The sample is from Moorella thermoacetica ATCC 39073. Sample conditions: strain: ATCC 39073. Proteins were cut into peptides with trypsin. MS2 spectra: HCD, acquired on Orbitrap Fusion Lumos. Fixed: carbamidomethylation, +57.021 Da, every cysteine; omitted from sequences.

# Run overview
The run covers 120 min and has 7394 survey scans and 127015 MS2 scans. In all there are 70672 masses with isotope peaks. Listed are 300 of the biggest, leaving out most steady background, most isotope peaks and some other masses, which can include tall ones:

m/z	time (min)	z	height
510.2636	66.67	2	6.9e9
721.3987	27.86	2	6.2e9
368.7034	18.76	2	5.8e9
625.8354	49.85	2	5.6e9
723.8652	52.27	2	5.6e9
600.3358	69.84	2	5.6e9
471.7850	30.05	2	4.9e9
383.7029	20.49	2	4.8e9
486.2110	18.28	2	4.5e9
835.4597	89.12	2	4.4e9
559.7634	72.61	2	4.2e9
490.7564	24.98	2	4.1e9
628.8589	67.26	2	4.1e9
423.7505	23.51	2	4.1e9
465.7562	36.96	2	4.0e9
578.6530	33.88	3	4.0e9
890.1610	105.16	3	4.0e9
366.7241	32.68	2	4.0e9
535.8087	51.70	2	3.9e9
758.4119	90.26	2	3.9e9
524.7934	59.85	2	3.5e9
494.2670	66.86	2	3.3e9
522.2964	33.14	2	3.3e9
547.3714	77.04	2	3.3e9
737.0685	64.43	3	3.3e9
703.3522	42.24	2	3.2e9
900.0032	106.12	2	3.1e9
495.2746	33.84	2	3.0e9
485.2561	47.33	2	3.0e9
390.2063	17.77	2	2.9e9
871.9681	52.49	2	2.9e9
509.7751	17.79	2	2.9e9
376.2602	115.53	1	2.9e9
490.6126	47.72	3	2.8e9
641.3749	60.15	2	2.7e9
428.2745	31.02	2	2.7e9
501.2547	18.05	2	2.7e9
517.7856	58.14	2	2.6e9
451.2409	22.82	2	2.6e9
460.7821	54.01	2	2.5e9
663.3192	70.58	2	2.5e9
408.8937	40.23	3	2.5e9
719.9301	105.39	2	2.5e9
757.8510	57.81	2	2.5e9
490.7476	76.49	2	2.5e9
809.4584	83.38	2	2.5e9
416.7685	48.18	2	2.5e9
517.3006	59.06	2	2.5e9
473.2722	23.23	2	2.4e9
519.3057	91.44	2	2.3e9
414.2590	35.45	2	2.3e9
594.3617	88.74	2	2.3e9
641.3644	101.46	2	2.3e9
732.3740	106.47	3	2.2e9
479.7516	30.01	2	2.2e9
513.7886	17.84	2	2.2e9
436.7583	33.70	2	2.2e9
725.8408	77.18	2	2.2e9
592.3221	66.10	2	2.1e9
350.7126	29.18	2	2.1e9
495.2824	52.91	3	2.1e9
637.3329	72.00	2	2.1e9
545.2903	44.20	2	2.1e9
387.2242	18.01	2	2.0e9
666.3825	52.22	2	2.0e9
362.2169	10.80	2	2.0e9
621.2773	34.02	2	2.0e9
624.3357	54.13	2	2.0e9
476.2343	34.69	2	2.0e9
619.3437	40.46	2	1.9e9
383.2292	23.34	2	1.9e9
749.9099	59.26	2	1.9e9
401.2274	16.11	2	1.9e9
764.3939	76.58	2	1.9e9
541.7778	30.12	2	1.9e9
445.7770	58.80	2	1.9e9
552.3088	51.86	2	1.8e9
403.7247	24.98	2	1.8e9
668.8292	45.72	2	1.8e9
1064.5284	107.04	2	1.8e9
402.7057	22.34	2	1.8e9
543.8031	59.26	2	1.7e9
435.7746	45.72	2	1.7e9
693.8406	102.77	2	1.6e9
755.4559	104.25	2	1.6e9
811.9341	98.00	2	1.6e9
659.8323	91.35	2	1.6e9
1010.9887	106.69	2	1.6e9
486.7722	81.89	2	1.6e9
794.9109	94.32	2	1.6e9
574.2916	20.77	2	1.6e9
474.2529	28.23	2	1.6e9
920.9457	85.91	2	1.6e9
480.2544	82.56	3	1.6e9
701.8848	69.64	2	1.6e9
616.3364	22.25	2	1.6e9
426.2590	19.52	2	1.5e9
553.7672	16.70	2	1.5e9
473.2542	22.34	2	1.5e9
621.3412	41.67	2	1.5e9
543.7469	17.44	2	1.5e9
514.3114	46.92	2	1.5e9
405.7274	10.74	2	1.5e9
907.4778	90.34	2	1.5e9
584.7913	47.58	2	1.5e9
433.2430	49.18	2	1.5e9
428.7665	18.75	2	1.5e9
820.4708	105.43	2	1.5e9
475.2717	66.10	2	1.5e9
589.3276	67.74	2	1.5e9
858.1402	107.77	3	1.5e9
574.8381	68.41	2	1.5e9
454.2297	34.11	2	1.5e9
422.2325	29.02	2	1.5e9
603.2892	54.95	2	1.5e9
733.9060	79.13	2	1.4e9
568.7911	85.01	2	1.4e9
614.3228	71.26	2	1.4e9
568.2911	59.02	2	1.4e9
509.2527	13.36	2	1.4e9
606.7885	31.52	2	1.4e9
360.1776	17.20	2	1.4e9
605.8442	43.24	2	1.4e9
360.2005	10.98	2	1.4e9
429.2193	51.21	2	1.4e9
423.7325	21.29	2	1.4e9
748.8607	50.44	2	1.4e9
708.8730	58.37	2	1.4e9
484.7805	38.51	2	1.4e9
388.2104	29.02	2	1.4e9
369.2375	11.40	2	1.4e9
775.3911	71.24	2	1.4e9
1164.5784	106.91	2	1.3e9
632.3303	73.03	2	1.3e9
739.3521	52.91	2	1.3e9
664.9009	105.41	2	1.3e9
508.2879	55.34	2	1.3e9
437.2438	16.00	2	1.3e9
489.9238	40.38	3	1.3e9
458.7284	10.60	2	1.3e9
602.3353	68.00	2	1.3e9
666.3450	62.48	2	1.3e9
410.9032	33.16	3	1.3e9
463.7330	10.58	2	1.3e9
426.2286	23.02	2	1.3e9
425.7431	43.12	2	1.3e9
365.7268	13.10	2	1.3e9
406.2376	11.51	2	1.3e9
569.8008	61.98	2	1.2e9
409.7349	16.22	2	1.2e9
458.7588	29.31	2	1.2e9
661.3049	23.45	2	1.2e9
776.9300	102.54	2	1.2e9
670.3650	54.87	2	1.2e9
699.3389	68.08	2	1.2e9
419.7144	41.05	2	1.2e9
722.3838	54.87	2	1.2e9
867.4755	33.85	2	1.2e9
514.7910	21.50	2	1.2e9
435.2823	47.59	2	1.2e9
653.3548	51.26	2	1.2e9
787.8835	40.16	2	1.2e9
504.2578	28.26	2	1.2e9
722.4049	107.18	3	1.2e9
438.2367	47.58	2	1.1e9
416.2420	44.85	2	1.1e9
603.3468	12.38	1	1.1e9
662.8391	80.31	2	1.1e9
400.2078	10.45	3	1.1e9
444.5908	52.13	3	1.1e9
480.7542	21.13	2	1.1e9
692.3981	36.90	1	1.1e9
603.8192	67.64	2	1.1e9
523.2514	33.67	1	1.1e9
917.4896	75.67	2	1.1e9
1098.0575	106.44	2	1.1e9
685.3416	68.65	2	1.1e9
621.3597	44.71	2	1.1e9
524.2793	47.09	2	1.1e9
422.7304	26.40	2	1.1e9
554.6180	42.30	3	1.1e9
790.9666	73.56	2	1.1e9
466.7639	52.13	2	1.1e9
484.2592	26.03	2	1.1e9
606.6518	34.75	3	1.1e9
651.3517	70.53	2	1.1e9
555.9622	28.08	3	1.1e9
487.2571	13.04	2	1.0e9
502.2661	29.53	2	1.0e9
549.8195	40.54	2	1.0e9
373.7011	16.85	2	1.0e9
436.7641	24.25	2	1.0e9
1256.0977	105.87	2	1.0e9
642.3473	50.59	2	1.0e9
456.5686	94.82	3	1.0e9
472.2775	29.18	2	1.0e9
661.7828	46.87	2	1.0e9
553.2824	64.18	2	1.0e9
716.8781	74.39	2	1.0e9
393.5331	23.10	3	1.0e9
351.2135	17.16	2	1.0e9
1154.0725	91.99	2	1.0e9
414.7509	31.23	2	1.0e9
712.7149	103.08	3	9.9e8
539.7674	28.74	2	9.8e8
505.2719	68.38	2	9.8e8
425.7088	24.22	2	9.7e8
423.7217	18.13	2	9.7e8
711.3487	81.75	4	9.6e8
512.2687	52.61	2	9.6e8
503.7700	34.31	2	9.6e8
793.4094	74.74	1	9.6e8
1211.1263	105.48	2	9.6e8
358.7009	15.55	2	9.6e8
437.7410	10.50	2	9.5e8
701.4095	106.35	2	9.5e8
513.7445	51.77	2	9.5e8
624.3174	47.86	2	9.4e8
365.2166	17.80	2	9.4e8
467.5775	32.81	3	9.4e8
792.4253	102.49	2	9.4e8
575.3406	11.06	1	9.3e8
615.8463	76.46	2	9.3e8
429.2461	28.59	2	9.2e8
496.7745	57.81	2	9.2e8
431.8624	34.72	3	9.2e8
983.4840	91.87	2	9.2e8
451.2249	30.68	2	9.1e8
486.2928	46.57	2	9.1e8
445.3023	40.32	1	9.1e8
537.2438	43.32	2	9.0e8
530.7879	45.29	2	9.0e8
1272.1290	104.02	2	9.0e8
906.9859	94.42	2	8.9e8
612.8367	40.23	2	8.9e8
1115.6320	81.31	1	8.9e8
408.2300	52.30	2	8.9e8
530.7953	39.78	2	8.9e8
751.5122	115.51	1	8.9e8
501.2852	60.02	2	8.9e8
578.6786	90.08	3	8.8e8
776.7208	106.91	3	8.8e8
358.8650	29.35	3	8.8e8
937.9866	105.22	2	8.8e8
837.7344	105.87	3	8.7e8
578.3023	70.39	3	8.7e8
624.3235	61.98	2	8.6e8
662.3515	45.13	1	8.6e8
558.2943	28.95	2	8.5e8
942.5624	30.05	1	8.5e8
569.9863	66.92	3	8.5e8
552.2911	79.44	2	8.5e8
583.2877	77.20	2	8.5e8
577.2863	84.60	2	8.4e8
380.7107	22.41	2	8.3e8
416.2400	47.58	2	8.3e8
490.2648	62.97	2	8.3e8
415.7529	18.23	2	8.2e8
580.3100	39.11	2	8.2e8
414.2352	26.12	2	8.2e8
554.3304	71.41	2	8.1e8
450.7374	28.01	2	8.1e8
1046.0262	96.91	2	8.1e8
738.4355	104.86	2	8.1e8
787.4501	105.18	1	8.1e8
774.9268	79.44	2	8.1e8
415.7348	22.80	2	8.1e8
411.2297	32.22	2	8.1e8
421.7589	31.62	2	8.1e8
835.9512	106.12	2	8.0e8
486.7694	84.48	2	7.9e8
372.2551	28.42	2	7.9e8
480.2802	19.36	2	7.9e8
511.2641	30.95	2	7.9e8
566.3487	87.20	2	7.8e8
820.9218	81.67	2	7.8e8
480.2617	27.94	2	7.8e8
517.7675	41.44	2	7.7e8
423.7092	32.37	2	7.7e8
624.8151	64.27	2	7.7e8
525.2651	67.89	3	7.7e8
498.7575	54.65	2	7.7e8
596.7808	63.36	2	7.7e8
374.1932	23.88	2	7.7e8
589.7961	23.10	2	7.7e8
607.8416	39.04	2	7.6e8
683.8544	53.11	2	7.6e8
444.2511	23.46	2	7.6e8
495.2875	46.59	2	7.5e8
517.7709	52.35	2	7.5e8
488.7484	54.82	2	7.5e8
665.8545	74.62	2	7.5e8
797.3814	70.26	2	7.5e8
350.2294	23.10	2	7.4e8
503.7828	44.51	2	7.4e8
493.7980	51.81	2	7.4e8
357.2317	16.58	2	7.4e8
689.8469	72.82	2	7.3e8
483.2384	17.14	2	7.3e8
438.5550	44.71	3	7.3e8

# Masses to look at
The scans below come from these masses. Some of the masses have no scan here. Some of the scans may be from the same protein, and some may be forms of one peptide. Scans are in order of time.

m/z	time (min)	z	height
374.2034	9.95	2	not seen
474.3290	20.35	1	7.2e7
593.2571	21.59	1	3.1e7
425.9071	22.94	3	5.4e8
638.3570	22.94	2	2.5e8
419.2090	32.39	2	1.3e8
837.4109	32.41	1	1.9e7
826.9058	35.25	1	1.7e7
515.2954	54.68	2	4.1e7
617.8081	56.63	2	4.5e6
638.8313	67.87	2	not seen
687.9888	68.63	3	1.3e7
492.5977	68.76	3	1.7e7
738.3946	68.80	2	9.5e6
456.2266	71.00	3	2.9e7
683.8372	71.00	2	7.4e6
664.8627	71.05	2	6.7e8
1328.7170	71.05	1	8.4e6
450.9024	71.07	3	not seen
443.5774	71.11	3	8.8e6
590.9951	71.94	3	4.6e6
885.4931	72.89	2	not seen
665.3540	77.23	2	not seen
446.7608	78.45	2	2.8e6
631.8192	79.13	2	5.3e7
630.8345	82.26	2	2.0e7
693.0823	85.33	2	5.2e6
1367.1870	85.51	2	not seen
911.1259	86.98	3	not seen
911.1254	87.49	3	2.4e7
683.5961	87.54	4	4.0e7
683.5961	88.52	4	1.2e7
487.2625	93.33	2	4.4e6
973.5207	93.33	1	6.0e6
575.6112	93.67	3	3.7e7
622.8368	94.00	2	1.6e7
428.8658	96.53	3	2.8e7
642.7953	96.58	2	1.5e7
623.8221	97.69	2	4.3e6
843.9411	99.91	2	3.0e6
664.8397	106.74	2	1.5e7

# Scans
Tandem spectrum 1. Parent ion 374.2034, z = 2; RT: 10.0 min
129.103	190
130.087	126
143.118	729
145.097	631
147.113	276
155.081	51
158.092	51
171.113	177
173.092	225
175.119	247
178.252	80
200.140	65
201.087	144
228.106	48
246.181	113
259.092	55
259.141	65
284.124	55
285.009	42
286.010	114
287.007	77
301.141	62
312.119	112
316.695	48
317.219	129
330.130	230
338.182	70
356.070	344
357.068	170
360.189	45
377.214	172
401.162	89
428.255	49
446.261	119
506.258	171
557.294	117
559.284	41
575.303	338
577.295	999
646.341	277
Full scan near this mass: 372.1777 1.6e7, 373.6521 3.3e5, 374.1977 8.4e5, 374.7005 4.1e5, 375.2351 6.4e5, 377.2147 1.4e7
Ion assignments:
* 175.119 = y1
* 377.214 = y3
* 506.258 = y4
* 577.295 = y5
* 171.113 = b2
* 158.092 = y1-NH3
* 259.141 = y2-NH3
* 360.189 = y3-NH3
* 559.284 = y5-H2O
* 143.118 = a2
Proposed sequence: AVAETTR
Conf.: high
Source protein: Sulfide dehydrogenase (Flavoprotein) subunit SudB (Moth_1518, Q2RIB2)

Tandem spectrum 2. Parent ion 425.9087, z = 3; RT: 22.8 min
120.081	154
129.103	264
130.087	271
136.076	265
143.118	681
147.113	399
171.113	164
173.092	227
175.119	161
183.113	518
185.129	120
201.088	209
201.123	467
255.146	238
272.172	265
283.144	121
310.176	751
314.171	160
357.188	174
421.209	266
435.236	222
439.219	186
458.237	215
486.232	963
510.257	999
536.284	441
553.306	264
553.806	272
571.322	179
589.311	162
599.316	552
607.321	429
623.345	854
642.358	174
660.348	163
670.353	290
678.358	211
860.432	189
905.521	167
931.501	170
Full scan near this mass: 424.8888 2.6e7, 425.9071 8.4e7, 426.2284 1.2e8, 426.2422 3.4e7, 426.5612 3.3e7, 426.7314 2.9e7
Ion assignments:
* 147.113 = y1
* 905.521 = y8
* 553.306 = y10 2+
* 171.113 = b2
* 129.103 = y1-H2O
* 130.087 = y1-NH3
* 143.118 = a2
* 120.081 = immonium F
* 553.806 = y10 2+ iso1
Proposed sequence: AVAETTRPFGVK
Conf.: high
Source protein: Sulfide dehydrogenase (Flavoprotein) subunit SudB (Moth_1518, Q2RIB2)
Probably co-isolated: RAEELAATYPR, charge 3, m/z 426.23; its peaks: y1 175.119, y2 272.172, b3 357.188, y3 435.236, b4 486.232, y4 536.284, b5 599.316, y5 607.321, b6 670.353, y6 678.358

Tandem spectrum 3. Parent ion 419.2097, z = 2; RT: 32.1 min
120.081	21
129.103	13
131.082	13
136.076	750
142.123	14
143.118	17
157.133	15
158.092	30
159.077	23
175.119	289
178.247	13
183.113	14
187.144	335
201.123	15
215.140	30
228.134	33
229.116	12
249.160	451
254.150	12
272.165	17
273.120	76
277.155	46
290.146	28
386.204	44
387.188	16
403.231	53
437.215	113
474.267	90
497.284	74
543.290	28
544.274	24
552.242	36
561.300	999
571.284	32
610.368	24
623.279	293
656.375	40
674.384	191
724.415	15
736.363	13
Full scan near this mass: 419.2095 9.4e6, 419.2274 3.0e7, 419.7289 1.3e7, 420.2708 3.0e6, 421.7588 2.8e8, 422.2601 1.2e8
Ion assignments:
* 175.119 = y1
* 290.146 = y2
* 437.215 = y3
* 552.242 = y4
* 623.279 = y5
* 736.363 = y6
* 215.140 = b2
* 158.092 = y1-NH3
* 273.120 = y2-NH3
* 187.144 = a2
* 120.081 = immonium F
Proposed sequence: TIADFDR
Conf.: very high
Source protein: Sulfide dehydrogenase (Flavoprotein) subunit SudB (Moth_1518, Q2RIB2)

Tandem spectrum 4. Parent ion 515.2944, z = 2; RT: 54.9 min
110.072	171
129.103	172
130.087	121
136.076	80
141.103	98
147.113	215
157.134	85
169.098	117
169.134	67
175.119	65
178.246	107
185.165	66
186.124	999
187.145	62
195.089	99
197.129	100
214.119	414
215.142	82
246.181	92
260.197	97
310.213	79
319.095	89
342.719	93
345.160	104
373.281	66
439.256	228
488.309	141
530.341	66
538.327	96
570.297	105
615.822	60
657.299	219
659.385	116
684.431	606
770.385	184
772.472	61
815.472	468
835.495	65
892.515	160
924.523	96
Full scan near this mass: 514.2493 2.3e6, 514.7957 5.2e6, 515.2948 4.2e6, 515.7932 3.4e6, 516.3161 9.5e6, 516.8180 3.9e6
Ion assignments:
* 147.113 = y1
* 260.197 = y2
* 373.281 = y3
* 488.309 = y4
* 835.495 = y7
* 892.515 = y8
* 195.089 = b2
* 657.299 = b6
* 770.385 = b7
* 129.103 = y1-H2O
* 130.087 = y1-NH3
* 110.072 = immonium H
Proposed sequence: HGFVTDLLK
Conf.: high
Runners-up: NVMPVLEVK picked at isotope +1 [very low]
The fragments do not clearly separate these candidates.
Source protein: Sulfide dehydrogenase (Flavoprotein) subunit SudB (Moth_1518, Q2RIB2)

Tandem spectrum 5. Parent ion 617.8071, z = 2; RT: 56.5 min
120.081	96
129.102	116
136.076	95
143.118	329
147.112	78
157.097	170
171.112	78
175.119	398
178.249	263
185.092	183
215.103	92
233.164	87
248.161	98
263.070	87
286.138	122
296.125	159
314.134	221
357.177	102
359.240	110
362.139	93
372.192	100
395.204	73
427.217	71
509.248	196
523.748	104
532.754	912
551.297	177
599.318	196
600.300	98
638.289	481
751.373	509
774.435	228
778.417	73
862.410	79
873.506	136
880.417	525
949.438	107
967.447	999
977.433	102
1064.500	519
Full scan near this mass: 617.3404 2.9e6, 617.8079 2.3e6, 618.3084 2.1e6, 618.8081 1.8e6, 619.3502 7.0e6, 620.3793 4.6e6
Ion assignments:
* 175.119 = y1
* 395.204 = y3
* 509.248 = y4
* 638.289 = y5
* 751.373 = y6
* 880.417 = y7
* 967.447 = y8
* 1064.500 = y9
* 532.754 = y9 2+
* 171.112 = b2
* 862.410 = y7-H2O
* 949.438 = y8-H2O
* 523.748 = y9-H2O 2+
* 143.118 = a2
* 157.097 = int PS-CO
* 185.092 = int PS
* 296.125 = int PSE-H2O
* 314.134 = int PSE
* 357.177 = int IEN
* 427.217 = int LPSE
* 136.076 = immonium Y
Proposed sequence: GLPSEIENYGR
Conf.: very high
Source protein: Sulfide dehydrogenase (Flavoprotein) subunit SudB (Moth_1518, Q2RIB2)

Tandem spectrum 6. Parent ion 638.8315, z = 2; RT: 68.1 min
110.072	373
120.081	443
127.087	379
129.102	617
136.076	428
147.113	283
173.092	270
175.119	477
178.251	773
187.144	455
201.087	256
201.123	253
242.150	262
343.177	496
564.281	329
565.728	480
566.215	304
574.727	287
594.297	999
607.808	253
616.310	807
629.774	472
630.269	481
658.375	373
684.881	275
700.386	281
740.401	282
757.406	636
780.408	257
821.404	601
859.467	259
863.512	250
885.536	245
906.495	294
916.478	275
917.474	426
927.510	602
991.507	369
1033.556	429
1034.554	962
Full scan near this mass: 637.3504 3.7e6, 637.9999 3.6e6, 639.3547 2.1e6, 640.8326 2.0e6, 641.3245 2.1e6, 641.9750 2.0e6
Ion assignments:
* 175.119 = y1
* 821.404 = y7
* 991.507 = y9
* 343.177 = b3
* 700.386 = y6-CH4SO
* 757.406 = y7-CH4SO
* 917.474 = y8-NH3
* 927.510 = y9-CH4SO
Proposed sequence: VWGIGPVVM(ox)M(ox)R
Conf.: high
Source protein: Sulfide dehydrogenase (Flavoprotein) subunit SudB (Moth_1518, Q2RIB2)

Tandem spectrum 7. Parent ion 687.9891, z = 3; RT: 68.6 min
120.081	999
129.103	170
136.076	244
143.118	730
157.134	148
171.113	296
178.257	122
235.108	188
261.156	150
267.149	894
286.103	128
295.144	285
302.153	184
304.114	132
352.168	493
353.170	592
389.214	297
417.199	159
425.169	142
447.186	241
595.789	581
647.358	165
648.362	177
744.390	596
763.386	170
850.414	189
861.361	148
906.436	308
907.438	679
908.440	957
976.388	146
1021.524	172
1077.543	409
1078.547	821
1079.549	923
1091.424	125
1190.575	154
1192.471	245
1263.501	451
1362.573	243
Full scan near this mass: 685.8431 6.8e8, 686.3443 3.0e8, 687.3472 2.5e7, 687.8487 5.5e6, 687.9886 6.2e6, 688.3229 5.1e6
Ion assignments:
* 861.361 = y8
* 976.388 = y9
* 1091.424 = y10
* 1192.471 = y11
* 1263.501 = y12
* 1362.573 = y13
* 171.113 = b2
* 143.118 = a2
* 286.103 = int SSE-H2O
* 304.114 = int SSE
* 417.199 = int SSEL
* 120.081 = immonium F
* 136.076 = immonium Y
Proposed sequence: AVSSELLVATDDGSYGHHGF
Conf.: high
Source protein: Sulfide dehydrogenase (Flavoprotein) subunit SudB (Moth_1518, Q2RIB2)

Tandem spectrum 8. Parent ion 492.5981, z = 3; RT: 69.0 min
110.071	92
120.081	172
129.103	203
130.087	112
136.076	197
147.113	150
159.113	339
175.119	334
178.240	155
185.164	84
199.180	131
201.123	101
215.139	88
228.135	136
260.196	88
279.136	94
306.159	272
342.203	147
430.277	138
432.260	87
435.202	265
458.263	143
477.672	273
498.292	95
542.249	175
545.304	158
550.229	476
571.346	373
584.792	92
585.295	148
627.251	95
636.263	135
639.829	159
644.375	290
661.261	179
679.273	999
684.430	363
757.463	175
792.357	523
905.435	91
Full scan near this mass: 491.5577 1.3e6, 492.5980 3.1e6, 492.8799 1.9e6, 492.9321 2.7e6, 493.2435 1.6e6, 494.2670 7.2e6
Ion assignments:
* 175.119 = y1
* 306.159 = y2
* 435.202 = y3
* 550.229 = y4
* 679.273 = y5
* 792.357 = y6
* 905.435 = y7
* 458.263 = b4
* 571.346 = b5
* 684.430 = b6
* 661.261 = y5-H2O
* 342.203 = int DLL
Proposed sequence: TKDLLLLEDEMR
Conf.: very high
Source protein: Sulfide dehydrogenase (Flavoprotein) subunit SudB (Moth_1518, Q2RIB2)

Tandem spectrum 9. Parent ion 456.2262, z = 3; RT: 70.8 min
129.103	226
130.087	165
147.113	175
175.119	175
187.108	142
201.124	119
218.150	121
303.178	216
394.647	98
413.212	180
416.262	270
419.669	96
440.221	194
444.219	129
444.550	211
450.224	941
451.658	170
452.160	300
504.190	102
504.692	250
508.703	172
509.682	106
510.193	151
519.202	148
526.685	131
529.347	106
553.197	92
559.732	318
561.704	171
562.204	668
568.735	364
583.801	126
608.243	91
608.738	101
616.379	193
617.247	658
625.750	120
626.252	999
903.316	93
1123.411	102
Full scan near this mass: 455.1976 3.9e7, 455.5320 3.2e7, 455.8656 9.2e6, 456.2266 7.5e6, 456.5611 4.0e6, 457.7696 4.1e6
Ion assignments:
* 175.119 = y1
* 303.178 = y3
* 416.262 = y4
* 529.347 = y5
* 616.379 = y6
* 583.801 = y11 2+
* 413.212 = y12 3+
* 450.224 = p-H2O 3+
Proposed sequence: EAGNEVISIIGAR and a calcium ion in place of two protons (+37.947 Da), position not fixed by the fragments
Conf.: moderate
Source protein: Sulfide dehydrogenase (Flavoprotein) subunit SudB (Moth_1518, Q2RIB2), if the peptide is right

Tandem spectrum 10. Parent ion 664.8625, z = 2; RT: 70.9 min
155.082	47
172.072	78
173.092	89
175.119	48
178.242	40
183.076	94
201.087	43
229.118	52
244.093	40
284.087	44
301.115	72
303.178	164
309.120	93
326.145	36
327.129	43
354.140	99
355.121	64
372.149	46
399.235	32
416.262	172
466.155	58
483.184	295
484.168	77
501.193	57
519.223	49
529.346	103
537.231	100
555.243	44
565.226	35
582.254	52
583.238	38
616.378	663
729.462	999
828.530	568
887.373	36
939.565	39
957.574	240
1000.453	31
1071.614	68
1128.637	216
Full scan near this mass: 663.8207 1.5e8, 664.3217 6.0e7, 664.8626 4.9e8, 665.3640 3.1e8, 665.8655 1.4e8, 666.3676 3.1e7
Ion assignments:
* 175.119 = y1
* 303.178 = y3
* 416.262 = y4
* 529.346 = y5
* 616.378 = y6
* 729.462 = y7
* 828.530 = y8
* 957.574 = y9
* 1071.614 = y10
* 1128.637 = y11
* 201.087 = b2
* 372.149 = b4
* 501.193 = b5
* 399.235 = y4-NH3
* 939.565 = y9-H2O
* 183.076 = b2-H2O
* 354.140 = b4-H2O
* 355.121 = b4-NH3
* 483.184 = b5-H2O
* 484.168 = b5-NH3
* 582.254 = b6-H2O
* 583.238 = b6-NH3
* 173.092 = a2
* 172.072 = int GN
* 229.118 = int EV
* 244.093 = int NE
* 301.115 = int GNE
Proposed sequence: EAGNEVISIIGAR
Conf.: very high
Source protein: Sulfide dehydrogenase (Flavoprotein) subunit SudB (Moth_1518, Q2RIB2)

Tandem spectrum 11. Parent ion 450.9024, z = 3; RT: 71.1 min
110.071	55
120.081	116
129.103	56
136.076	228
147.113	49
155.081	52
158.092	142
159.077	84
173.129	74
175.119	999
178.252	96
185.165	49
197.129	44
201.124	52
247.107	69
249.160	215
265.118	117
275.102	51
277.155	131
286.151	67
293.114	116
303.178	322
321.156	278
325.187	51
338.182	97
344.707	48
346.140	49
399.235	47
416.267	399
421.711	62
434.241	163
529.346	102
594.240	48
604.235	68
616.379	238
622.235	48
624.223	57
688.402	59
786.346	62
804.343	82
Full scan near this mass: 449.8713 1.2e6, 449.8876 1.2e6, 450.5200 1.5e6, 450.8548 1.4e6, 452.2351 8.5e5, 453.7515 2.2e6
Compared with scan 10, the neutral mass is about 21.97 Da heavier. Recurring here: that scan's y1, y3, y4, y5 and y6.
Ion assignments:
* 175.119 = y1
* 303.178 = y3
* 416.267 = y4
* 529.346 = y5
* 616.379 = y6
* 158.092 = y1-NH3
* 286.151 = y3-NH3
* 399.235 = y4-NH3
* 604.235 = b6-H2O
* 173.129 = int IS-CO
* 201.124 = int IS
Proposed sequence: EAGNEVISIIGAR with a sodium ion in place of a proton (+21.982 Da) (unlocalised)
Conf.: high
Source protein: Sulfide dehydrogenase (Flavoprotein) subunit SudB (Moth_1518, Q2RIB2)

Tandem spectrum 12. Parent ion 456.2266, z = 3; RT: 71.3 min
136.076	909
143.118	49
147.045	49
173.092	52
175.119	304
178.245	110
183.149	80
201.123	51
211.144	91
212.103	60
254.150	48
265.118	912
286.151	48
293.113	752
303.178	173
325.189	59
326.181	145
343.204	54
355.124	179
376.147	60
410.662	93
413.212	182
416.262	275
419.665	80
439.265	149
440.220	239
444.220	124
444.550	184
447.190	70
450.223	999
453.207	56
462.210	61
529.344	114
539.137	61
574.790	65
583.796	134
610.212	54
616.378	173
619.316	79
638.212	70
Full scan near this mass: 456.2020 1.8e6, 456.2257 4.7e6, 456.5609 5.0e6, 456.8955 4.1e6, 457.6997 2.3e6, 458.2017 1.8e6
Compared with scan 10, the neutral mass is about 37.95 Da heavier. Recurring here: that scan's y1, y3, y4, y5 and y6. Shifted by that mass: scan 10's b5 to 539.137.
Ion assignments:
* 175.119 = y1
* 303.178 = y3
* 416.262 = y4
* 529.344 = y5
* 616.378 = y6
* 583.796 = y11 2+
* 619.316 = y12 2+
* 413.212 = y12 3+
* 539.137 = b5
* 638.212 = b6
* 286.151 = y3-NH3
* 574.790 = y11-H2O 2+
* 355.124 = b4-NH3
* 173.092 = a2
* 610.212 = a6
* 450.223 = p-H2O 3+
Proposed sequence: EAGNEVISIIGAR plus a calcium ion in place of two protons (+37.947 Da), site not determined
Conf.: high
Source protein: Sulfide dehydrogenase (Flavoprotein) subunit SudB (Moth_1518, Q2RIB2)

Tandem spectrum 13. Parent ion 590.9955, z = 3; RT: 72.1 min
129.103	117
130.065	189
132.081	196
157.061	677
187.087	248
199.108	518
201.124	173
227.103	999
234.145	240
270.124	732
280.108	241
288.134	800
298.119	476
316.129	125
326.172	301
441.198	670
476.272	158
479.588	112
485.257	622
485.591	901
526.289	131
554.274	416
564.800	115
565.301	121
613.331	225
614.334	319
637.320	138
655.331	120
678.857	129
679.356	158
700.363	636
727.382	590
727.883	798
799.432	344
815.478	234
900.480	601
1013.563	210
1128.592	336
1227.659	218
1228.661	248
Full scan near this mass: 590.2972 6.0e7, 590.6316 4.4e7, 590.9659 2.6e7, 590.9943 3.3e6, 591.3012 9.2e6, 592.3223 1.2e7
Ion assignments:
* 815.478 = y7
* 554.274 = b6-H2O
Proposed sequence: VVCVGGGVGVAPVYPIAR picked at isotope +1
Conf.: low
Source protein: Sulfide dehydrogenase (Flavoprotein) subunit SudB (Moth_1518, Q2RIB2), if the peptide is right

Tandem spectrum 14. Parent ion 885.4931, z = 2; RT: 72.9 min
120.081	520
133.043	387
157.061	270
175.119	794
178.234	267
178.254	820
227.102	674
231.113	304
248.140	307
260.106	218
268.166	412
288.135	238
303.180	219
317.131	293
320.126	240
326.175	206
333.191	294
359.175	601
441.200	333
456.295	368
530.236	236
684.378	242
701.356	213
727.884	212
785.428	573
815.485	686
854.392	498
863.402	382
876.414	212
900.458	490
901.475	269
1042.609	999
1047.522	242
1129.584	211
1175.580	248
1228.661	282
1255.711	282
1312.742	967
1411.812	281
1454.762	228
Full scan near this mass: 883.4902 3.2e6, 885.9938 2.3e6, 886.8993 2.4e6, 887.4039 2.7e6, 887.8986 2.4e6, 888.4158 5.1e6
Ion assignments:
* 175.119 = y1
* 456.295 = y4
* 815.485 = y7
* 1042.609 = y10
* 1255.711 = y13
* 1312.742 = y14
* 1411.812 = y15
* 359.175 = b3
* 268.166 = int VAP
* 317.131 = int CVG
* 133.043 = immonium C(cam)
Proposed sequence: VVCVGGGVGVAPVYPIAR
Conf.: high
Source protein: Sulfide dehydrogenase (Flavoprotein) subunit SudB (Moth_1518, Q2RIB2)

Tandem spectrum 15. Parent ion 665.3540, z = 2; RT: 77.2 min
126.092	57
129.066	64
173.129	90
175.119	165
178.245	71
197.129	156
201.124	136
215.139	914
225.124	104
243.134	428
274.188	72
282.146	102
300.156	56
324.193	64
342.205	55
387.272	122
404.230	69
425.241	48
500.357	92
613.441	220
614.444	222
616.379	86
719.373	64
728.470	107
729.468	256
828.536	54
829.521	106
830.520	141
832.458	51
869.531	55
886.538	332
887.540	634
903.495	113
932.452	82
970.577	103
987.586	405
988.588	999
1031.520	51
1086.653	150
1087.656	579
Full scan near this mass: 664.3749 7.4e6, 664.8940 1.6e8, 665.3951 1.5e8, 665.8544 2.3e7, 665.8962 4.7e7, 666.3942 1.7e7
Relative to scan 10, the neutral mass is about 0.98 Da heavier. Recurring here: scan 10's y1, y6, y7 and y8.
Ion assignments:
* 175.119 = y1
* 616.379 = y6
* 729.468 = y7
* 828.536 = y8
Proposed sequence: EAGN(deam)EVISIIGAR
Conf.: moderate
Source protein: Sulfide dehydrogenase (Flavoprotein) subunit SudB (Moth_1518, Q2RIB2), if the peptide is right

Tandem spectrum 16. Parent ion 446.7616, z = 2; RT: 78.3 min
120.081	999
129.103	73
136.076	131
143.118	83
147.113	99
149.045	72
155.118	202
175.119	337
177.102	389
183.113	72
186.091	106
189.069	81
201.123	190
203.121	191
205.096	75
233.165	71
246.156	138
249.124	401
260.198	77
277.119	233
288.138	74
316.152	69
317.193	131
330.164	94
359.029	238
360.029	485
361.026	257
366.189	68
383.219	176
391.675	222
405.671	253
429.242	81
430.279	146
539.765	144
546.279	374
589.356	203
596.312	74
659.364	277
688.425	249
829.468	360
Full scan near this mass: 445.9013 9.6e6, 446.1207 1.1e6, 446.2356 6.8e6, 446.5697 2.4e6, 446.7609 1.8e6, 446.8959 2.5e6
Ion assignments:
* 147.113 = y1
* 260.198 = y2
* 589.356 = y5
* 688.425 = y6
* 205.096 = b2
* 129.103 = y1-H2O
* 177.102 = a2
* 316.152 = int VTD
* 330.164 = int TDL
* 120.081 = immonium F
Proposed sequence: GFVTDLLK
Conf.: low
Source protein: Sulfide dehydrogenase (Flavoprotein) subunit SudB (Moth_1518, Q2RIB2), if the peptide is right

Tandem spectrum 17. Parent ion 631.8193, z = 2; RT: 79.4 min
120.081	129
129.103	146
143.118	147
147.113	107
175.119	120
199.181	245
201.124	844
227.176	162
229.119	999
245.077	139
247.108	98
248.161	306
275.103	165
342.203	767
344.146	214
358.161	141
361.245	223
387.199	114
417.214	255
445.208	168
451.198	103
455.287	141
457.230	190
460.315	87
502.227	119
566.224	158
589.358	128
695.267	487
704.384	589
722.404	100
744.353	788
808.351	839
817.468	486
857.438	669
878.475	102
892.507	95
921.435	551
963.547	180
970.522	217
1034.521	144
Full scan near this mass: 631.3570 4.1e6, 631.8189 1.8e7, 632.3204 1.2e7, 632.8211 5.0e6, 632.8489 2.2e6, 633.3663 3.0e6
Ion assignments:
* 175.119 = y1
* 451.198 = y3
* 566.224 = y4
* 695.267 = y5
* 808.351 = y6
* 921.435 = y7
* 1034.521 = y8
* 229.119 = b2
* 342.203 = b3
* 455.287 = b4
* 387.199 = y3-CH4SO
* 502.227 = y4-CH4SO
* 744.353 = y6-CH4SO
* 857.438 = y7-CH4SO
* 970.522 = y8-CH4SO
* 201.124 = a2
* 199.181 = int LL-CO
* 227.176 = int LL
* 245.077 = int ED
* 358.161 = int LED
Proposed sequence: DLLLLEDEM(ox)R
Conf.: very high
Source protein: Sulfide dehydrogenase (Flavoprotein) subunit SudB (Moth_1518, Q2RIB2)

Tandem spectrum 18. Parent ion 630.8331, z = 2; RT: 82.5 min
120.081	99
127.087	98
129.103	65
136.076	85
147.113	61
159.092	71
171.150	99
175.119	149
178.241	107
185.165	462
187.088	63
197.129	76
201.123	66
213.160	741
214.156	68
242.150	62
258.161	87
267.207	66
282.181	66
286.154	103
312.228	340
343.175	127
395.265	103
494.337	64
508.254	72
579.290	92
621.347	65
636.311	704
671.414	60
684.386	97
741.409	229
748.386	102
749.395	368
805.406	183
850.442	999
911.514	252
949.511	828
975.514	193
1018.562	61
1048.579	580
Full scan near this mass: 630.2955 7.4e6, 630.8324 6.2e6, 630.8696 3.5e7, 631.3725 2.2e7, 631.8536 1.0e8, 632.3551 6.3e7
Compared with scan 6, the neutral mass is about 16.00 Da lighter. Shared peaks include that scan's b3 and y1. Moved by the same mass: scan 6's y7 to 805.406, y9 to 975.514.
Ion assignments:
* 175.119 = y1
* 748.386 = y6
* 805.406 = y7
* 975.514 = y9
* 286.154 = b2
* 343.175 = b3
* 684.386 = y6-CH4SO
* 741.409 = y7-CH4SO
* 911.514 = y9-CH4SO
* 258.161 = a2
* 159.092 = immonium W
Proposed sequence: VWGIGPVVM(ox)MR
Conf.: low
Runners-up: VWGIGPVVMM(ox)R [very low]
The fragments leave the site open.
Source protein: Sulfide dehydrogenase (Flavoprotein) subunit SudB (Moth_1518, Q2RIB2)
Probably co-isolated: VLVVTIGAFGER, charge 2, m/z 630.87; its peaks: b2 213.160, b3 312.228, y4 508.254, y5 579.290, y6 636.311, y7 749.395, y8 850.442, y9 949.511, y10 1048.579

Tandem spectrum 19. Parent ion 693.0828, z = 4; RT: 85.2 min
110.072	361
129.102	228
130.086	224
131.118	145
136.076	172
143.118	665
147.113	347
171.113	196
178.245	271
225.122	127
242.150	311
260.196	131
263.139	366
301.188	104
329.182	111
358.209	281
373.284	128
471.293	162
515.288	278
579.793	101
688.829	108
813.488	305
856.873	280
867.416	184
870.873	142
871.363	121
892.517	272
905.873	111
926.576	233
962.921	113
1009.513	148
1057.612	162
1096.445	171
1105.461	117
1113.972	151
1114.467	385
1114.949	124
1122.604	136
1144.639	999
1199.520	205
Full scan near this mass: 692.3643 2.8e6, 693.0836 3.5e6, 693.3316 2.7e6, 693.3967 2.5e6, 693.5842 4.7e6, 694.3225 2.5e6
Ion assignments:
* 147.113 = y1
* 260.196 = y2
* 373.284 = y3
* 892.517 = y8
* 515.288 = y9 2+
* 171.113 = b2
* 870.873 = b17 2+
* 129.102 = y1-H2O
* 130.086 = y1-NH3
* 143.118 = a2
* 688.829 = p-NH3 4+
* 110.072 = immonium H
* 136.076 = immonium Y
Proposed sequence: AVSSELLVATDDGSYGHHGFVTDLLK + a calcium ion in place of two protons (+37.947 Da) (site open)
Conf.: low
Source protein: Sulfide dehydrogenase (Flavoprotein) subunit SudB (Moth_1518, Q2RIB2), if the peptide is right

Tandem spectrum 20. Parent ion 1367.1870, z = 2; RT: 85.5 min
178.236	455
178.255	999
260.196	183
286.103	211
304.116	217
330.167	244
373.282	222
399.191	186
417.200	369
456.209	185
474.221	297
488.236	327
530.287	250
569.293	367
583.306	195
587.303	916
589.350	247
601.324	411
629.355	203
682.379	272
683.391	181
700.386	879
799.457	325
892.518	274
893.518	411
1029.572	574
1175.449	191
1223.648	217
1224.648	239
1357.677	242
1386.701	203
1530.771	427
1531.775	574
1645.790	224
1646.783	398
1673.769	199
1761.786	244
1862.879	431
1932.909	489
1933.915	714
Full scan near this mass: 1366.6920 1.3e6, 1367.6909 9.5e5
Ion assignments:
* 260.196 = y2
* 373.282 = y3
* 589.350 = y5
* 892.518 = y8
* 1029.572 = y9
* 1223.648 = y11
* 1386.701 = y12
* 1530.771 = y14
* 1645.790 = y15
* 1932.909 = y18
* 474.221 = b5
* 587.303 = b6
* 700.386 = b7
* 799.457 = b8
* 456.209 = b5-H2O
* 569.293 = b6-H2O
* 682.379 = b7-H2O
* 1357.677 = p-NH3 2+
* 286.103 = int SSE-H2O
* 304.116 = int SSE
* 330.167 = int SEL
* 417.200 = int SSEL
* 893.518 = y8 iso1
* 1224.648 = y11 iso1
* 1531.775 = y14 iso1
* 1646.783 = y15 iso1
* 1933.915 = y18 iso1
Proposed sequence: AVSSELLVATDDGSYGHHGFVTDLLK picked at isotope +2
Conf.: very high
Source protein: Sulfide dehydrogenase (Flavoprotein) subunit SudB (Moth_1518, Q2RIB2)

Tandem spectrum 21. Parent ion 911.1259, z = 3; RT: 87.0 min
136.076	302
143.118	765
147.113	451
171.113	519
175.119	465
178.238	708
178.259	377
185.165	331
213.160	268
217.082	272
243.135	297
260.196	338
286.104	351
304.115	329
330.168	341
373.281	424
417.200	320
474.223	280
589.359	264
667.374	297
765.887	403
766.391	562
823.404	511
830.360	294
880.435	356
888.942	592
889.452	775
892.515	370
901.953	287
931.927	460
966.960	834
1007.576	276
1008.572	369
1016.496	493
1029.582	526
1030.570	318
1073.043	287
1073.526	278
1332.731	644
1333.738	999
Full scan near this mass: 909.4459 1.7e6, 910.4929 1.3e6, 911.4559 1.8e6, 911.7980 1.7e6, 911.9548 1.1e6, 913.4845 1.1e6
Compared with scan 4, this peptide measures about 1701.78 Da heavier. The peaks in common include that scan's y1, y2, y3 and y8.
Ion assignments:
* 147.113 = y1
* 260.196 = y2
* 373.281 = y3
* 589.359 = y5
* 892.515 = y8
* 1029.582 = y9
* 765.887 = y14 2+
* 823.404 = y15 2+
* 966.960 = y18 2+
* 1016.496 = y19 2+
* 1073.043 = y20 2+
* 171.113 = b2
* 474.223 = b5
* 143.118 = a2
* 286.104 = int SSE-H2O
* 304.115 = int SSE
* 330.168 = int SEL
* 417.200 = int SSEL
* 136.076 = immonium Y
* 766.391 = y14 2+ iso1
Proposed sequence: AVSSELLVATDDGSYGHHGFVTDLLK
Conf.: very high
Source protein: Sulfide dehydrogenase (Flavoprotein) subunit SudB (Moth_1518, Q2RIB2)

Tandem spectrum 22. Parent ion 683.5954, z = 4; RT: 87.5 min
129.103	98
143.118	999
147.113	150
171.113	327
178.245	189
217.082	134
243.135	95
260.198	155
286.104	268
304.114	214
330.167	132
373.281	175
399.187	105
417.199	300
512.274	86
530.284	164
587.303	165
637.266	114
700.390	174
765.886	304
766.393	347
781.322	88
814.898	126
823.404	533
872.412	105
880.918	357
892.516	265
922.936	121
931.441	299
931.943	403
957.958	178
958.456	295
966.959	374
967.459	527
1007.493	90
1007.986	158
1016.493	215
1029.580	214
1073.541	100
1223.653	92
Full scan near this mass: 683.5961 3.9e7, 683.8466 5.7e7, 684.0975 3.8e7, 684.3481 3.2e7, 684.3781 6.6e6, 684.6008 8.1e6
Same neutral mass as scan 21, at another charge. Shared peaks include that scan's y2, y3, y8, y9, y14 2+, y15 2+, y18 2+ and y19 2+.
Ion assignments:
* 147.113 = y1
* 260.198 = y2
* 373.281 = y3
* 892.516 = y8
* 1029.580 = y9
* 1223.653 = y11
* 765.886 = y14 2+
* 823.404 = y15 2+
* 880.918 = y16 2+
* 931.441 = y17 2+
* 966.959 = y18 2+
* 1016.493 = y19 2+
* 171.113 = b2
* 587.303 = b6
* 700.390 = b7
* 129.103 = y1-H2O
* 814.898 = y15-NH3 2+
* 957.958 = y18-H2O 2+
* 1007.493 = y19-H2O 2+
* 1007.986 = y19-NH3 2+
* 143.118 = a2
* 217.082 = int SE
* 243.135 = int EL
* 286.104 = int SSE-H2O
* 304.114 = int SSE
* 330.167 = int SEL
* 417.199 = int SSEL
* 766.393 = y14 2+ iso1
* 931.943 = y17 2+ iso1
* 958.456 = y18-H2O 2+ iso1
* 967.459 = y18 2+ iso1
Proposed sequence: AVSSELLVATDDGSYGHHGFVTDLLK
Conf.: very high
Source protein: Sulfide dehydrogenase (Flavoprotein) subunit SudB (Moth_1518, Q2RIB2)

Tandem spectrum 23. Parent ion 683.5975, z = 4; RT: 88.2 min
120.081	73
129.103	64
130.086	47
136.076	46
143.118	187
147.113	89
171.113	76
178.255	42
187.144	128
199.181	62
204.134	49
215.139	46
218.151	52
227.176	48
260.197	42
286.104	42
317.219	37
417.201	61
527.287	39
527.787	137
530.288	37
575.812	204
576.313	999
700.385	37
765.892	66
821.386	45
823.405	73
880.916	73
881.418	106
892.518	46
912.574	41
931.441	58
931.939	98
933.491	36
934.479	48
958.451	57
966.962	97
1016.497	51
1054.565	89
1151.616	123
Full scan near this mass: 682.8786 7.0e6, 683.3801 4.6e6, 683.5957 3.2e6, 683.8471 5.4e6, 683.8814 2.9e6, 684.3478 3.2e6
Same neutral mass as scan 21, in a different charge state. Shared peaks include that scan's b2, y1, y2, y8, y14 2+, y15 2+, y18 2+ and y19 2+.
Ion assignments:
* 147.113 = y1
* 260.197 = y2
* 187.144 = y3 2+
* 892.518 = y8
* 765.892 = y14 2+
* 823.405 = y15 2+
* 880.916 = y16 2+
* 931.441 = y17 2+
* 966.962 = y18 2+
* 1016.497 = y19 2+
* 171.113 = b2
* 700.385 = b7
* 129.103 = y1-H2O
* 130.086 = y1-NH3
* 958.451 = y18-NH3 2+
* 143.118 = a2
* 417.201 = int SSEL
* 120.081 = immonium F
* 136.076 = immonium Y
* 881.418 = y16 2+ iso1
* 931.939 = y17 2+ iso1
Proposed sequence: AVSSELLVATDDGSYGHHGFVTDLLK
Conf.: high
Source protein: Sulfide dehydrogenase (Flavoprotein) subunit SudB (Moth_1518, Q2RIB2)

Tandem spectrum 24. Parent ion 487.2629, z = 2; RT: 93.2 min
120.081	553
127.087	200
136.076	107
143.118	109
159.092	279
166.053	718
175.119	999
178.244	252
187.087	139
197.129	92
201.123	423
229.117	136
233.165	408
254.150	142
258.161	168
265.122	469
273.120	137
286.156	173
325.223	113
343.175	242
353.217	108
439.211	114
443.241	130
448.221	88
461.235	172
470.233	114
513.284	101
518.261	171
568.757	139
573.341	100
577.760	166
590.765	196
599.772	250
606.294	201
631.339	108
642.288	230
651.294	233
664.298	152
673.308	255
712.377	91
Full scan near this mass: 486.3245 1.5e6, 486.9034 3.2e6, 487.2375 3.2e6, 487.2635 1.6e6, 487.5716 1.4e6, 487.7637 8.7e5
Ion assignments:
* 166.053 = y1
* 265.122 = y2
* 461.235 = y4
* 518.261 = y5
* 631.339 = y6
* 286.156 = b2
* 343.175 = b3
* 513.284 = b5
* 201.123 = y2-CH4SO
* 258.161 = a2
* 254.150 = int GPV
* 353.217 = int GPVV
* 159.092 = immonium W
Proposed sequence: VWGIGPVVM(ox)
Conf.: very high
Source protein: Sulfide dehydrogenase (Flavoprotein) subunit SudB (Moth_1518, Q2RIB2)

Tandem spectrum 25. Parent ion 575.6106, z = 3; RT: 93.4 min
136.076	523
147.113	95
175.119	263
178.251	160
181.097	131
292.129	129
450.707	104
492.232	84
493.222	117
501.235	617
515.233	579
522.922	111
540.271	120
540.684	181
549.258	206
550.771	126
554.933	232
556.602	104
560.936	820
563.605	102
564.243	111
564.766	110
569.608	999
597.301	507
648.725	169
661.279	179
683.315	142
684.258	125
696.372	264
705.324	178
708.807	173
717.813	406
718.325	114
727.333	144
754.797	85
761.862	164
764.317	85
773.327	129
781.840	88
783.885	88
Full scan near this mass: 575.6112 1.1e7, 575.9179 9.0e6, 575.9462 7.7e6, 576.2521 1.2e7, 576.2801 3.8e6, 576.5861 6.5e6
Ion assignments:
* 175.119 = y1
* 540.271 = y4
* 597.301 = y5
* 696.372 = y6
* 727.333 = y12 2+
* 783.885 = y13 2+
* 522.922 = y13 3+
* 556.602 = y14 3+
* 718.325 = y12-H2O 2+
* 569.608 = p-H2O 3+
* 136.076 = immonium Y
Proposed sequence: GTITTIFQEVGYTTR, carrying a calcium ion in place of two protons (+37.947 Da) at an undetermined site
Conf.: low
Source protein: Sulfide dehydrogenase (Flavoprotein) subunit SudB (Moth_1518, Q2RIB2), if the peptide is right

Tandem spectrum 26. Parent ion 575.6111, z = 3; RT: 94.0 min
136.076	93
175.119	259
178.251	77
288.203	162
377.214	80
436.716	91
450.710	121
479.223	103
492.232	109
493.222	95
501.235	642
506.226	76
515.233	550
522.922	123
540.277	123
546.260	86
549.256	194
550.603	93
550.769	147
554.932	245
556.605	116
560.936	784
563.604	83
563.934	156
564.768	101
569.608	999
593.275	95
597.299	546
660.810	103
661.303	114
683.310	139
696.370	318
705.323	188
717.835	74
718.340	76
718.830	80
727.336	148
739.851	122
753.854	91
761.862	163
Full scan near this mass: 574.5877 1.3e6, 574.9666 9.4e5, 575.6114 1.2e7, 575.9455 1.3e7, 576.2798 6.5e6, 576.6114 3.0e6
Ion assignments:
* 175.119 = y1
* 377.214 = y3
* 540.277 = y4
* 597.299 = y5
* 696.370 = y6
* 727.336 = y12 2+
* 522.922 = y13 3+
* 556.605 = y14 3+
* 569.608 = p-H2O 3+
* 136.076 = immonium Y
Proposed sequence: GTITTIFQEVGYTTR + a calcium ion in place of two protons (+37.947 Da) (site open)
Conf.: low
Source protein: Sulfide dehydrogenase (Flavoprotein) subunit SudB (Moth_1518, Q2RIB2), if the peptide is right

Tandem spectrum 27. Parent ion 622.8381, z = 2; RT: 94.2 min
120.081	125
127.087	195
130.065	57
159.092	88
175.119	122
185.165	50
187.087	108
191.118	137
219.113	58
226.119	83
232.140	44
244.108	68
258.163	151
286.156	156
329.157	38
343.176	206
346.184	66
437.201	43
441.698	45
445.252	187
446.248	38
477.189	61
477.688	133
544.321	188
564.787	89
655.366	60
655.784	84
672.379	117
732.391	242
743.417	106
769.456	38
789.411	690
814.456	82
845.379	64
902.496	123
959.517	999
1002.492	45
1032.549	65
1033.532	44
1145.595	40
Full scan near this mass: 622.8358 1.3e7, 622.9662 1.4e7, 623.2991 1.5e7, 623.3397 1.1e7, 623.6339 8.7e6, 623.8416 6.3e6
Against scan 6, the neutral mass is about 31.99 Da lighter. Recurring here: scan 6's b3 and y1. Moved by the same mass: that scan's y7 to 789.411, y9 to 959.517.
Ion assignments:
* 175.119 = y1
* 437.201 = y3
* 732.391 = y6
* 789.411 = y7
* 902.496 = y8
* 959.517 = y9
* 1145.595 = y10
* 286.156 = b2
* 343.176 = b3
* 564.787 = y10-NH3 2+
* 258.163 = a2
* 244.108 = int WG
* 159.092 = immonium W
Proposed sequence: VWGIGPVVMMR
Conf.: very high
Source protein: Sulfide dehydrogenase (Flavoprotein) subunit SudB (Moth_1518, Q2RIB2)

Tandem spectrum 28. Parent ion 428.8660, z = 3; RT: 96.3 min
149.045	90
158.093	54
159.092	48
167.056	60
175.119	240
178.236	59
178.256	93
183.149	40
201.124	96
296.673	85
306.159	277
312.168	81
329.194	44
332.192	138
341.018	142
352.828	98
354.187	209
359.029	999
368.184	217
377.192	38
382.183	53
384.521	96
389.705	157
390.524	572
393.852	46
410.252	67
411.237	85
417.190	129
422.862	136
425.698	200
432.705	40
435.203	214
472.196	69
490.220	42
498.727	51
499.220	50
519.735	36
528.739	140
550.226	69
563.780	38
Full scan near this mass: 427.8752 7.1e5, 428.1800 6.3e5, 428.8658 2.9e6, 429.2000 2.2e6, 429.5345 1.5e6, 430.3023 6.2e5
Relative to scan 8, this peptide measures about 191.20 Da lighter. Recurring here: scan 8's y1, y2, y3 and y4.
Ion assignments:
* 175.119 = y1
* 306.159 = y2
* 435.203 = y3
* 550.226 = y4
* 472.196 = y7 2+
* 528.739 = y8 2+
* 352.828 = y8 3+
* 390.524 = y9 3+
* 158.093 = y1-NH3
* 417.190 = y3-H2O
* 519.735 = y8-H2O 2+
* 201.124 = a2
* 422.862 = p-H2O 3+
Proposed sequence: DLLLLEDEMR and a calcium ion in place of two protons (+37.947 Da), position not fixed by the fragments
Conf.: high
Source protein: Sulfide dehydrogenase (Flavoprotein) subunit SudB (Moth_1518, Q2RIB2)

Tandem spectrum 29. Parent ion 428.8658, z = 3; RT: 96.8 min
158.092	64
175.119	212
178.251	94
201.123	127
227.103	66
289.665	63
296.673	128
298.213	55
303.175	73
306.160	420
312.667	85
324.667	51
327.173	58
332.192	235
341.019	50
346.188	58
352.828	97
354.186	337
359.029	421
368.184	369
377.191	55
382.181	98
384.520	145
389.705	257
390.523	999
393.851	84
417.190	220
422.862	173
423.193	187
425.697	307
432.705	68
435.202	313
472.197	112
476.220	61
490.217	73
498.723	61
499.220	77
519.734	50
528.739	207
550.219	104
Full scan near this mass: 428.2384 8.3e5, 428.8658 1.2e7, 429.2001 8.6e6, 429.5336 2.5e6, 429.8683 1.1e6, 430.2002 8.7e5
The same precursor as scan 28. Recurring here: that scan's y1, y2, y3, y7 2+, y8 2+, y8 3+ and y9 3+.
Ion assignments:
* 175.119 = y1
* 306.160 = y2
* 435.202 = y3
* 472.197 = y7 2+
* 528.739 = y8 2+
* 352.828 = y8 3+
* 390.523 = y9 3+
* 158.092 = y1-NH3
* 417.190 = y3-H2O
* 519.734 = y8-H2O 2+
* 201.123 = a2
* 422.862 = p-H2O 3+
* 423.193 = p-NH3 3+
Proposed sequence: DLLLLEDEMR and a calcium ion in place of two protons (+37.947 Da), position not fixed by the fragments
Conf.: high
Source protein: Sulfide dehydrogenase (Flavoprotein) subunit SudB (Moth_1518, Q2RIB2)

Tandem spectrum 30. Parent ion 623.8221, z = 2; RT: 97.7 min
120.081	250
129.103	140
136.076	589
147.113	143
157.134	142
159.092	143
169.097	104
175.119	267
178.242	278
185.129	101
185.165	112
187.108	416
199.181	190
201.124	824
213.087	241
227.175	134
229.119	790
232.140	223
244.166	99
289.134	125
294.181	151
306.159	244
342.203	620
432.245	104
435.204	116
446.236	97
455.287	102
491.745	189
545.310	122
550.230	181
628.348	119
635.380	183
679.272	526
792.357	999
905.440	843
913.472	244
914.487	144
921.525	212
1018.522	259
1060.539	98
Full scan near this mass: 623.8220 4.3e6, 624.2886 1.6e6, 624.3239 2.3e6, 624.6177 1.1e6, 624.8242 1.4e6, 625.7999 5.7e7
Compared with scan 17, this peptide measures about 15.99 Da lighter. The peaks in common include that scan's b2, b3, b4 and y1. Shifted by that mass: that scan's y3 to 435.204, y4 to 550.230, y5 to 679.272, y6 to 792.357, y7 to 905.440.
Ion assignments:
* 175.119 = y1
* 306.159 = y2
* 435.204 = y3
* 550.230 = y4
* 679.272 = y5
* 792.357 = y6
* 905.440 = y7
* 1018.522 = y8
* 229.119 = b2
* 342.203 = b3
* 455.287 = b4
* 289.134 = y2-NH3
* 201.124 = a2
* 199.181 = int LL-CO
* 227.175 = int LL
Proposed sequence: DLLLLEDEMR
Conf.: very high
Source protein: Sulfide dehydrogenase (Flavoprotein) subunit SudB (Moth_1518, Q2RIB2)

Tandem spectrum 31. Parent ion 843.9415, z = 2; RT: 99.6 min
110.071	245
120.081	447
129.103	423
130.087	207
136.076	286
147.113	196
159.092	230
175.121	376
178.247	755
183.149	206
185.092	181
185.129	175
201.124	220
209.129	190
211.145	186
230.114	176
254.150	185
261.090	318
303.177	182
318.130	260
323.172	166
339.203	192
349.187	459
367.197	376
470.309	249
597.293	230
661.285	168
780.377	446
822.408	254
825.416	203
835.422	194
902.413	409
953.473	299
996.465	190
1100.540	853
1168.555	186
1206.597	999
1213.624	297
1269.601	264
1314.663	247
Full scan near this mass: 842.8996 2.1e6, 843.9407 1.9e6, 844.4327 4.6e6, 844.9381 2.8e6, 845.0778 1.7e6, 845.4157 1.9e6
Ion assignments:
* 175.121 = y1
* 597.293 = y5
* 825.416 = y7
* 953.473 = y8
* 1100.540 = y9
* 1213.624 = y10
* 1314.663 = y11
* 254.150 = b3-H2O
* 835.422 = p-NH3 2+
* 120.081 = immonium F
* 136.076 = immonium Y
Proposed sequence: GTITTIFQEVGYTTR
Conf.: very high
Source protein: Sulfide dehydrogenase (Flavoprotein) subunit SudB (Moth_1518, Q2RIB2)

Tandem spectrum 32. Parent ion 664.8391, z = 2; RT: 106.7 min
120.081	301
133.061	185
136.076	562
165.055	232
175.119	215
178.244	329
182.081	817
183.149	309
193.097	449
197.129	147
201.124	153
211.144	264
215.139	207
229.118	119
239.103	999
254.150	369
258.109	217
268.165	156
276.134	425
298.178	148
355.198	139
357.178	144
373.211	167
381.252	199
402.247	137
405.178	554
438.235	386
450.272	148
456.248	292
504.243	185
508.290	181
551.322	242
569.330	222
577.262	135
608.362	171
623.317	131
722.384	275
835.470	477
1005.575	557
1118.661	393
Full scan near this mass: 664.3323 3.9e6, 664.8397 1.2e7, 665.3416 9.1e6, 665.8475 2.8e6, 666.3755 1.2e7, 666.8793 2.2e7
Ion assignments:
* 182.081 = y1
* 239.103 = y2
* 373.211 = b4
* 577.262 = y5-H2O
* 254.150 = b3-H2O
* 355.198 = b4-H2O
* 456.248 = b5-H2O
* 569.330 = b6-H2O
* 357.178 = int QEV
* 405.178 = int FQE
* 504.243 = int FQEV
* 120.081 = immonium F
* 136.076 = immonium Y
Proposed sequence: GTITTIFQEVGY
Conf.: high
Source protein: Sulfide dehydrogenase (Flavoprotein) subunit SudB (Moth_1518, Q2RIB2)

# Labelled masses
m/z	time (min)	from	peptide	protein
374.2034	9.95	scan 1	AVAETTR	Sulfide dehydrogenase (Flavoprotein) subunit SudB (Q2RIB2)
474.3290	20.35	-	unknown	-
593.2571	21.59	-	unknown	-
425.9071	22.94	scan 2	AVAETTRPFGVK	Sulfide dehydrogenase (Flavoprotein) subunit SudB (Q2RIB2)
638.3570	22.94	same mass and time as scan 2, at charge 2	AVAETTRPFGVK	Sulfide dehydrogenase (Flavoprotein) subunit SudB (Q2RIB2)
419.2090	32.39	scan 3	TIADFDR	Sulfide dehydrogenase (Flavoprotein) subunit SudB (Q2RIB2)
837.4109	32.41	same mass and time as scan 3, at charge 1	TIADFDR	Sulfide dehydrogenase (Flavoprotein) subunit SudB (Q2RIB2)
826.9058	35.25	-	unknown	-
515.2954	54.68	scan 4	HGFVTDLLK	Sulfide dehydrogenase (Flavoprotein) subunit SudB (Q2RIB2)
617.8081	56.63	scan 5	GLPSEIENYGR	Sulfide dehydrogenase (Flavoprotein) subunit SudB (Q2RIB2)
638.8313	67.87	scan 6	VWGIGPVVM(ox)M(ox)R	Sulfide dehydrogenase (Flavoprotein) subunit SudB (Q2RIB2)
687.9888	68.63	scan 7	AVSSELLVATDDGSYGHHGF	Sulfide dehydrogenase (Flavoprotein) subunit SudB (Q2RIB2)
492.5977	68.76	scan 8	TKDLLLLEDEMR	Sulfide dehydrogenase (Flavoprotein) subunit SudB (Q2RIB2)
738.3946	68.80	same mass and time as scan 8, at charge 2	TKDLLLLEDEMR	Sulfide dehydrogenase (Flavoprotein) subunit SudB (Q2RIB2)
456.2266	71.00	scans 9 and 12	EAGNEVISIIGAR and a calcium ion in place of two protons (+37.947 Da), position not fixed by the fragments	Sulfide dehydrogenase (Flavoprotein) subunit SudB (Q2RIB2)
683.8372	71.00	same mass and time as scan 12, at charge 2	EAGNEVISIIGAR plus a calcium ion in place of two protons (+37.947 Da), site not determined	Sulfide dehydrogenase (Flavoprotein) subunit SudB (Q2RIB2)
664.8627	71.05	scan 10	EAGNEVISIIGAR	Sulfide dehydrogenase (Flavoprotein) subunit SudB (Q2RIB2)
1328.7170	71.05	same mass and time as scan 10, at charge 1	EAGNEVISIIGAR	Sulfide dehydrogenase (Flavoprotein) subunit SudB (Q2RIB2)
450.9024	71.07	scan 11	EAGNEVISIIGAR and a sodium ion in place of a proton (+21.982 Da), position not fixed by the fragments	Sulfide dehydrogenase (Flavoprotein) subunit SudB (Q2RIB2)
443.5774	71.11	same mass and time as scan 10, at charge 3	EAGNEVISIIGAR	Sulfide dehydrogenase (Flavoprotein) subunit SudB (Q2RIB2)
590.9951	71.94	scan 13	VVCVGGGVGVAPVYPIAR picked at isotope +1 (uncertain)	Sulfide dehydrogenase (Flavoprotein) subunit SudB (Q2RIB2), if the peptide is right
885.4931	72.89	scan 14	VVCVGGGVGVAPVYPIAR	Sulfide dehydrogenase (Flavoprotein) subunit SudB (Q2RIB2)
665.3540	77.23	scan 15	EAGN(deam)EVISIIGAR (uncertain)	Sulfide dehydrogenase (Flavoprotein) subunit SudB (Q2RIB2), if the peptide is right
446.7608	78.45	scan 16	GFVTDLLK (uncertain)	Sulfide dehydrogenase (Flavoprotein) subunit SudB (Q2RIB2), if the peptide is right
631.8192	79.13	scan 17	DLLLLEDEM(ox)R	Sulfide dehydrogenase (Flavoprotein) subunit SudB (Q2RIB2)
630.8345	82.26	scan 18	VWGIGPVVM(ox)MR (site uncertain)	Sulfide dehydrogenase (Flavoprotein) subunit SudB (Q2RIB2)
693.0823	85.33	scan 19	AVSSELLVATDDGSYGHHGFVTDLLK with a calcium ion in place of two protons (+37.947 Da); the site is not settled (only a guess)	Sulfide dehydrogenase (Flavoprotein) subunit SudB (Q2RIB2), if the peptide is right
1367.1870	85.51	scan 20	AVSSELLVATDDGSYGHHGFVTDLLK picked at isotope +2	Sulfide dehydrogenase (Flavoprotein) subunit SudB (Q2RIB2)
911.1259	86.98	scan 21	AVSSELLVATDDGSYGHHGFVTDLLK	Sulfide dehydrogenase (Flavoprotein) subunit SudB (Q2RIB2)
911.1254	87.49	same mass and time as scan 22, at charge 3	AVSSELLVATDDGSYGHHGFVTDLLK	Sulfide dehydrogenase (Flavoprotein) subunit SudB (Q2RIB2)
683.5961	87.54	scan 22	AVSSELLVATDDGSYGHHGFVTDLLK	Sulfide dehydrogenase (Flavoprotein) subunit SudB (Q2RIB2)
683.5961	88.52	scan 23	AVSSELLVATDDGSYGHHGFVTDLLK	Sulfide dehydrogenase (Flavoprotein) subunit SudB (Q2RIB2)
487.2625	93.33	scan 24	VWGIGPVVM(ox)	Sulfide dehydrogenase (Flavoprotein) subunit SudB (Q2RIB2)
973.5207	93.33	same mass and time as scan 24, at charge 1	VWGIGPVVM(ox)	Sulfide dehydrogenase (Flavoprotein) subunit SudB (Q2RIB2)
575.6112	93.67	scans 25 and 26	GTITTIFQEVGYTTR + a calcium ion in place of two protons (+37.947 Da) (site open) (only a guess)	Sulfide dehydrogenase (Flavoprotein) subunit SudB (Q2RIB2), if the peptide is right
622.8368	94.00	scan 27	VWGIGPVVMMR	Sulfide dehydrogenase (Flavoprotein) subunit SudB (Q2RIB2)
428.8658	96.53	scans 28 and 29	DLLLLEDEMR with a calcium ion in place of two protons (+37.947 Da); the site is not settled	Sulfide dehydrogenase (Flavoprotein) subunit SudB (Q2RIB2)
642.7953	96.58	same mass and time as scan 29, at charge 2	DLLLLEDEMR plus a calcium ion in place of two protons (+37.947 Da), site not determined	Sulfide dehydrogenase (Flavoprotein) subunit SudB (Q2RIB2)
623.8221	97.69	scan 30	DLLLLEDEMR	Sulfide dehydrogenase (Flavoprotein) subunit SudB (Q2RIB2)
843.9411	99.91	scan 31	GTITTIFQEVGYTTR	Sulfide dehydrogenase (Flavoprotein) subunit SudB (Q2RIB2)
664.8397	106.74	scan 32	GTITTIFQEVGY	Sulfide dehydrogenase (Flavoprotein) subunit SudB (Q2RIB2)

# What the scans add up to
- Scans 1, 2, 3, 4, 5, 6, 7, 8, 10, 11, 12, 14, 17, 18, 20, 21, 22, 23, 24, 27, 28, 29, 30, 31 and 32: 15 peptides of Sulfide dehydrogenase (Flavoprotein) subunit SudB (Moth_1518, Q2RIB2). These scans cover residues 48-54, 57-71, 90-118, 122-172 and 184-206 of its 279 residues. Scans 9, 13, 15, 16, 19, 25 and 26 may belong here too.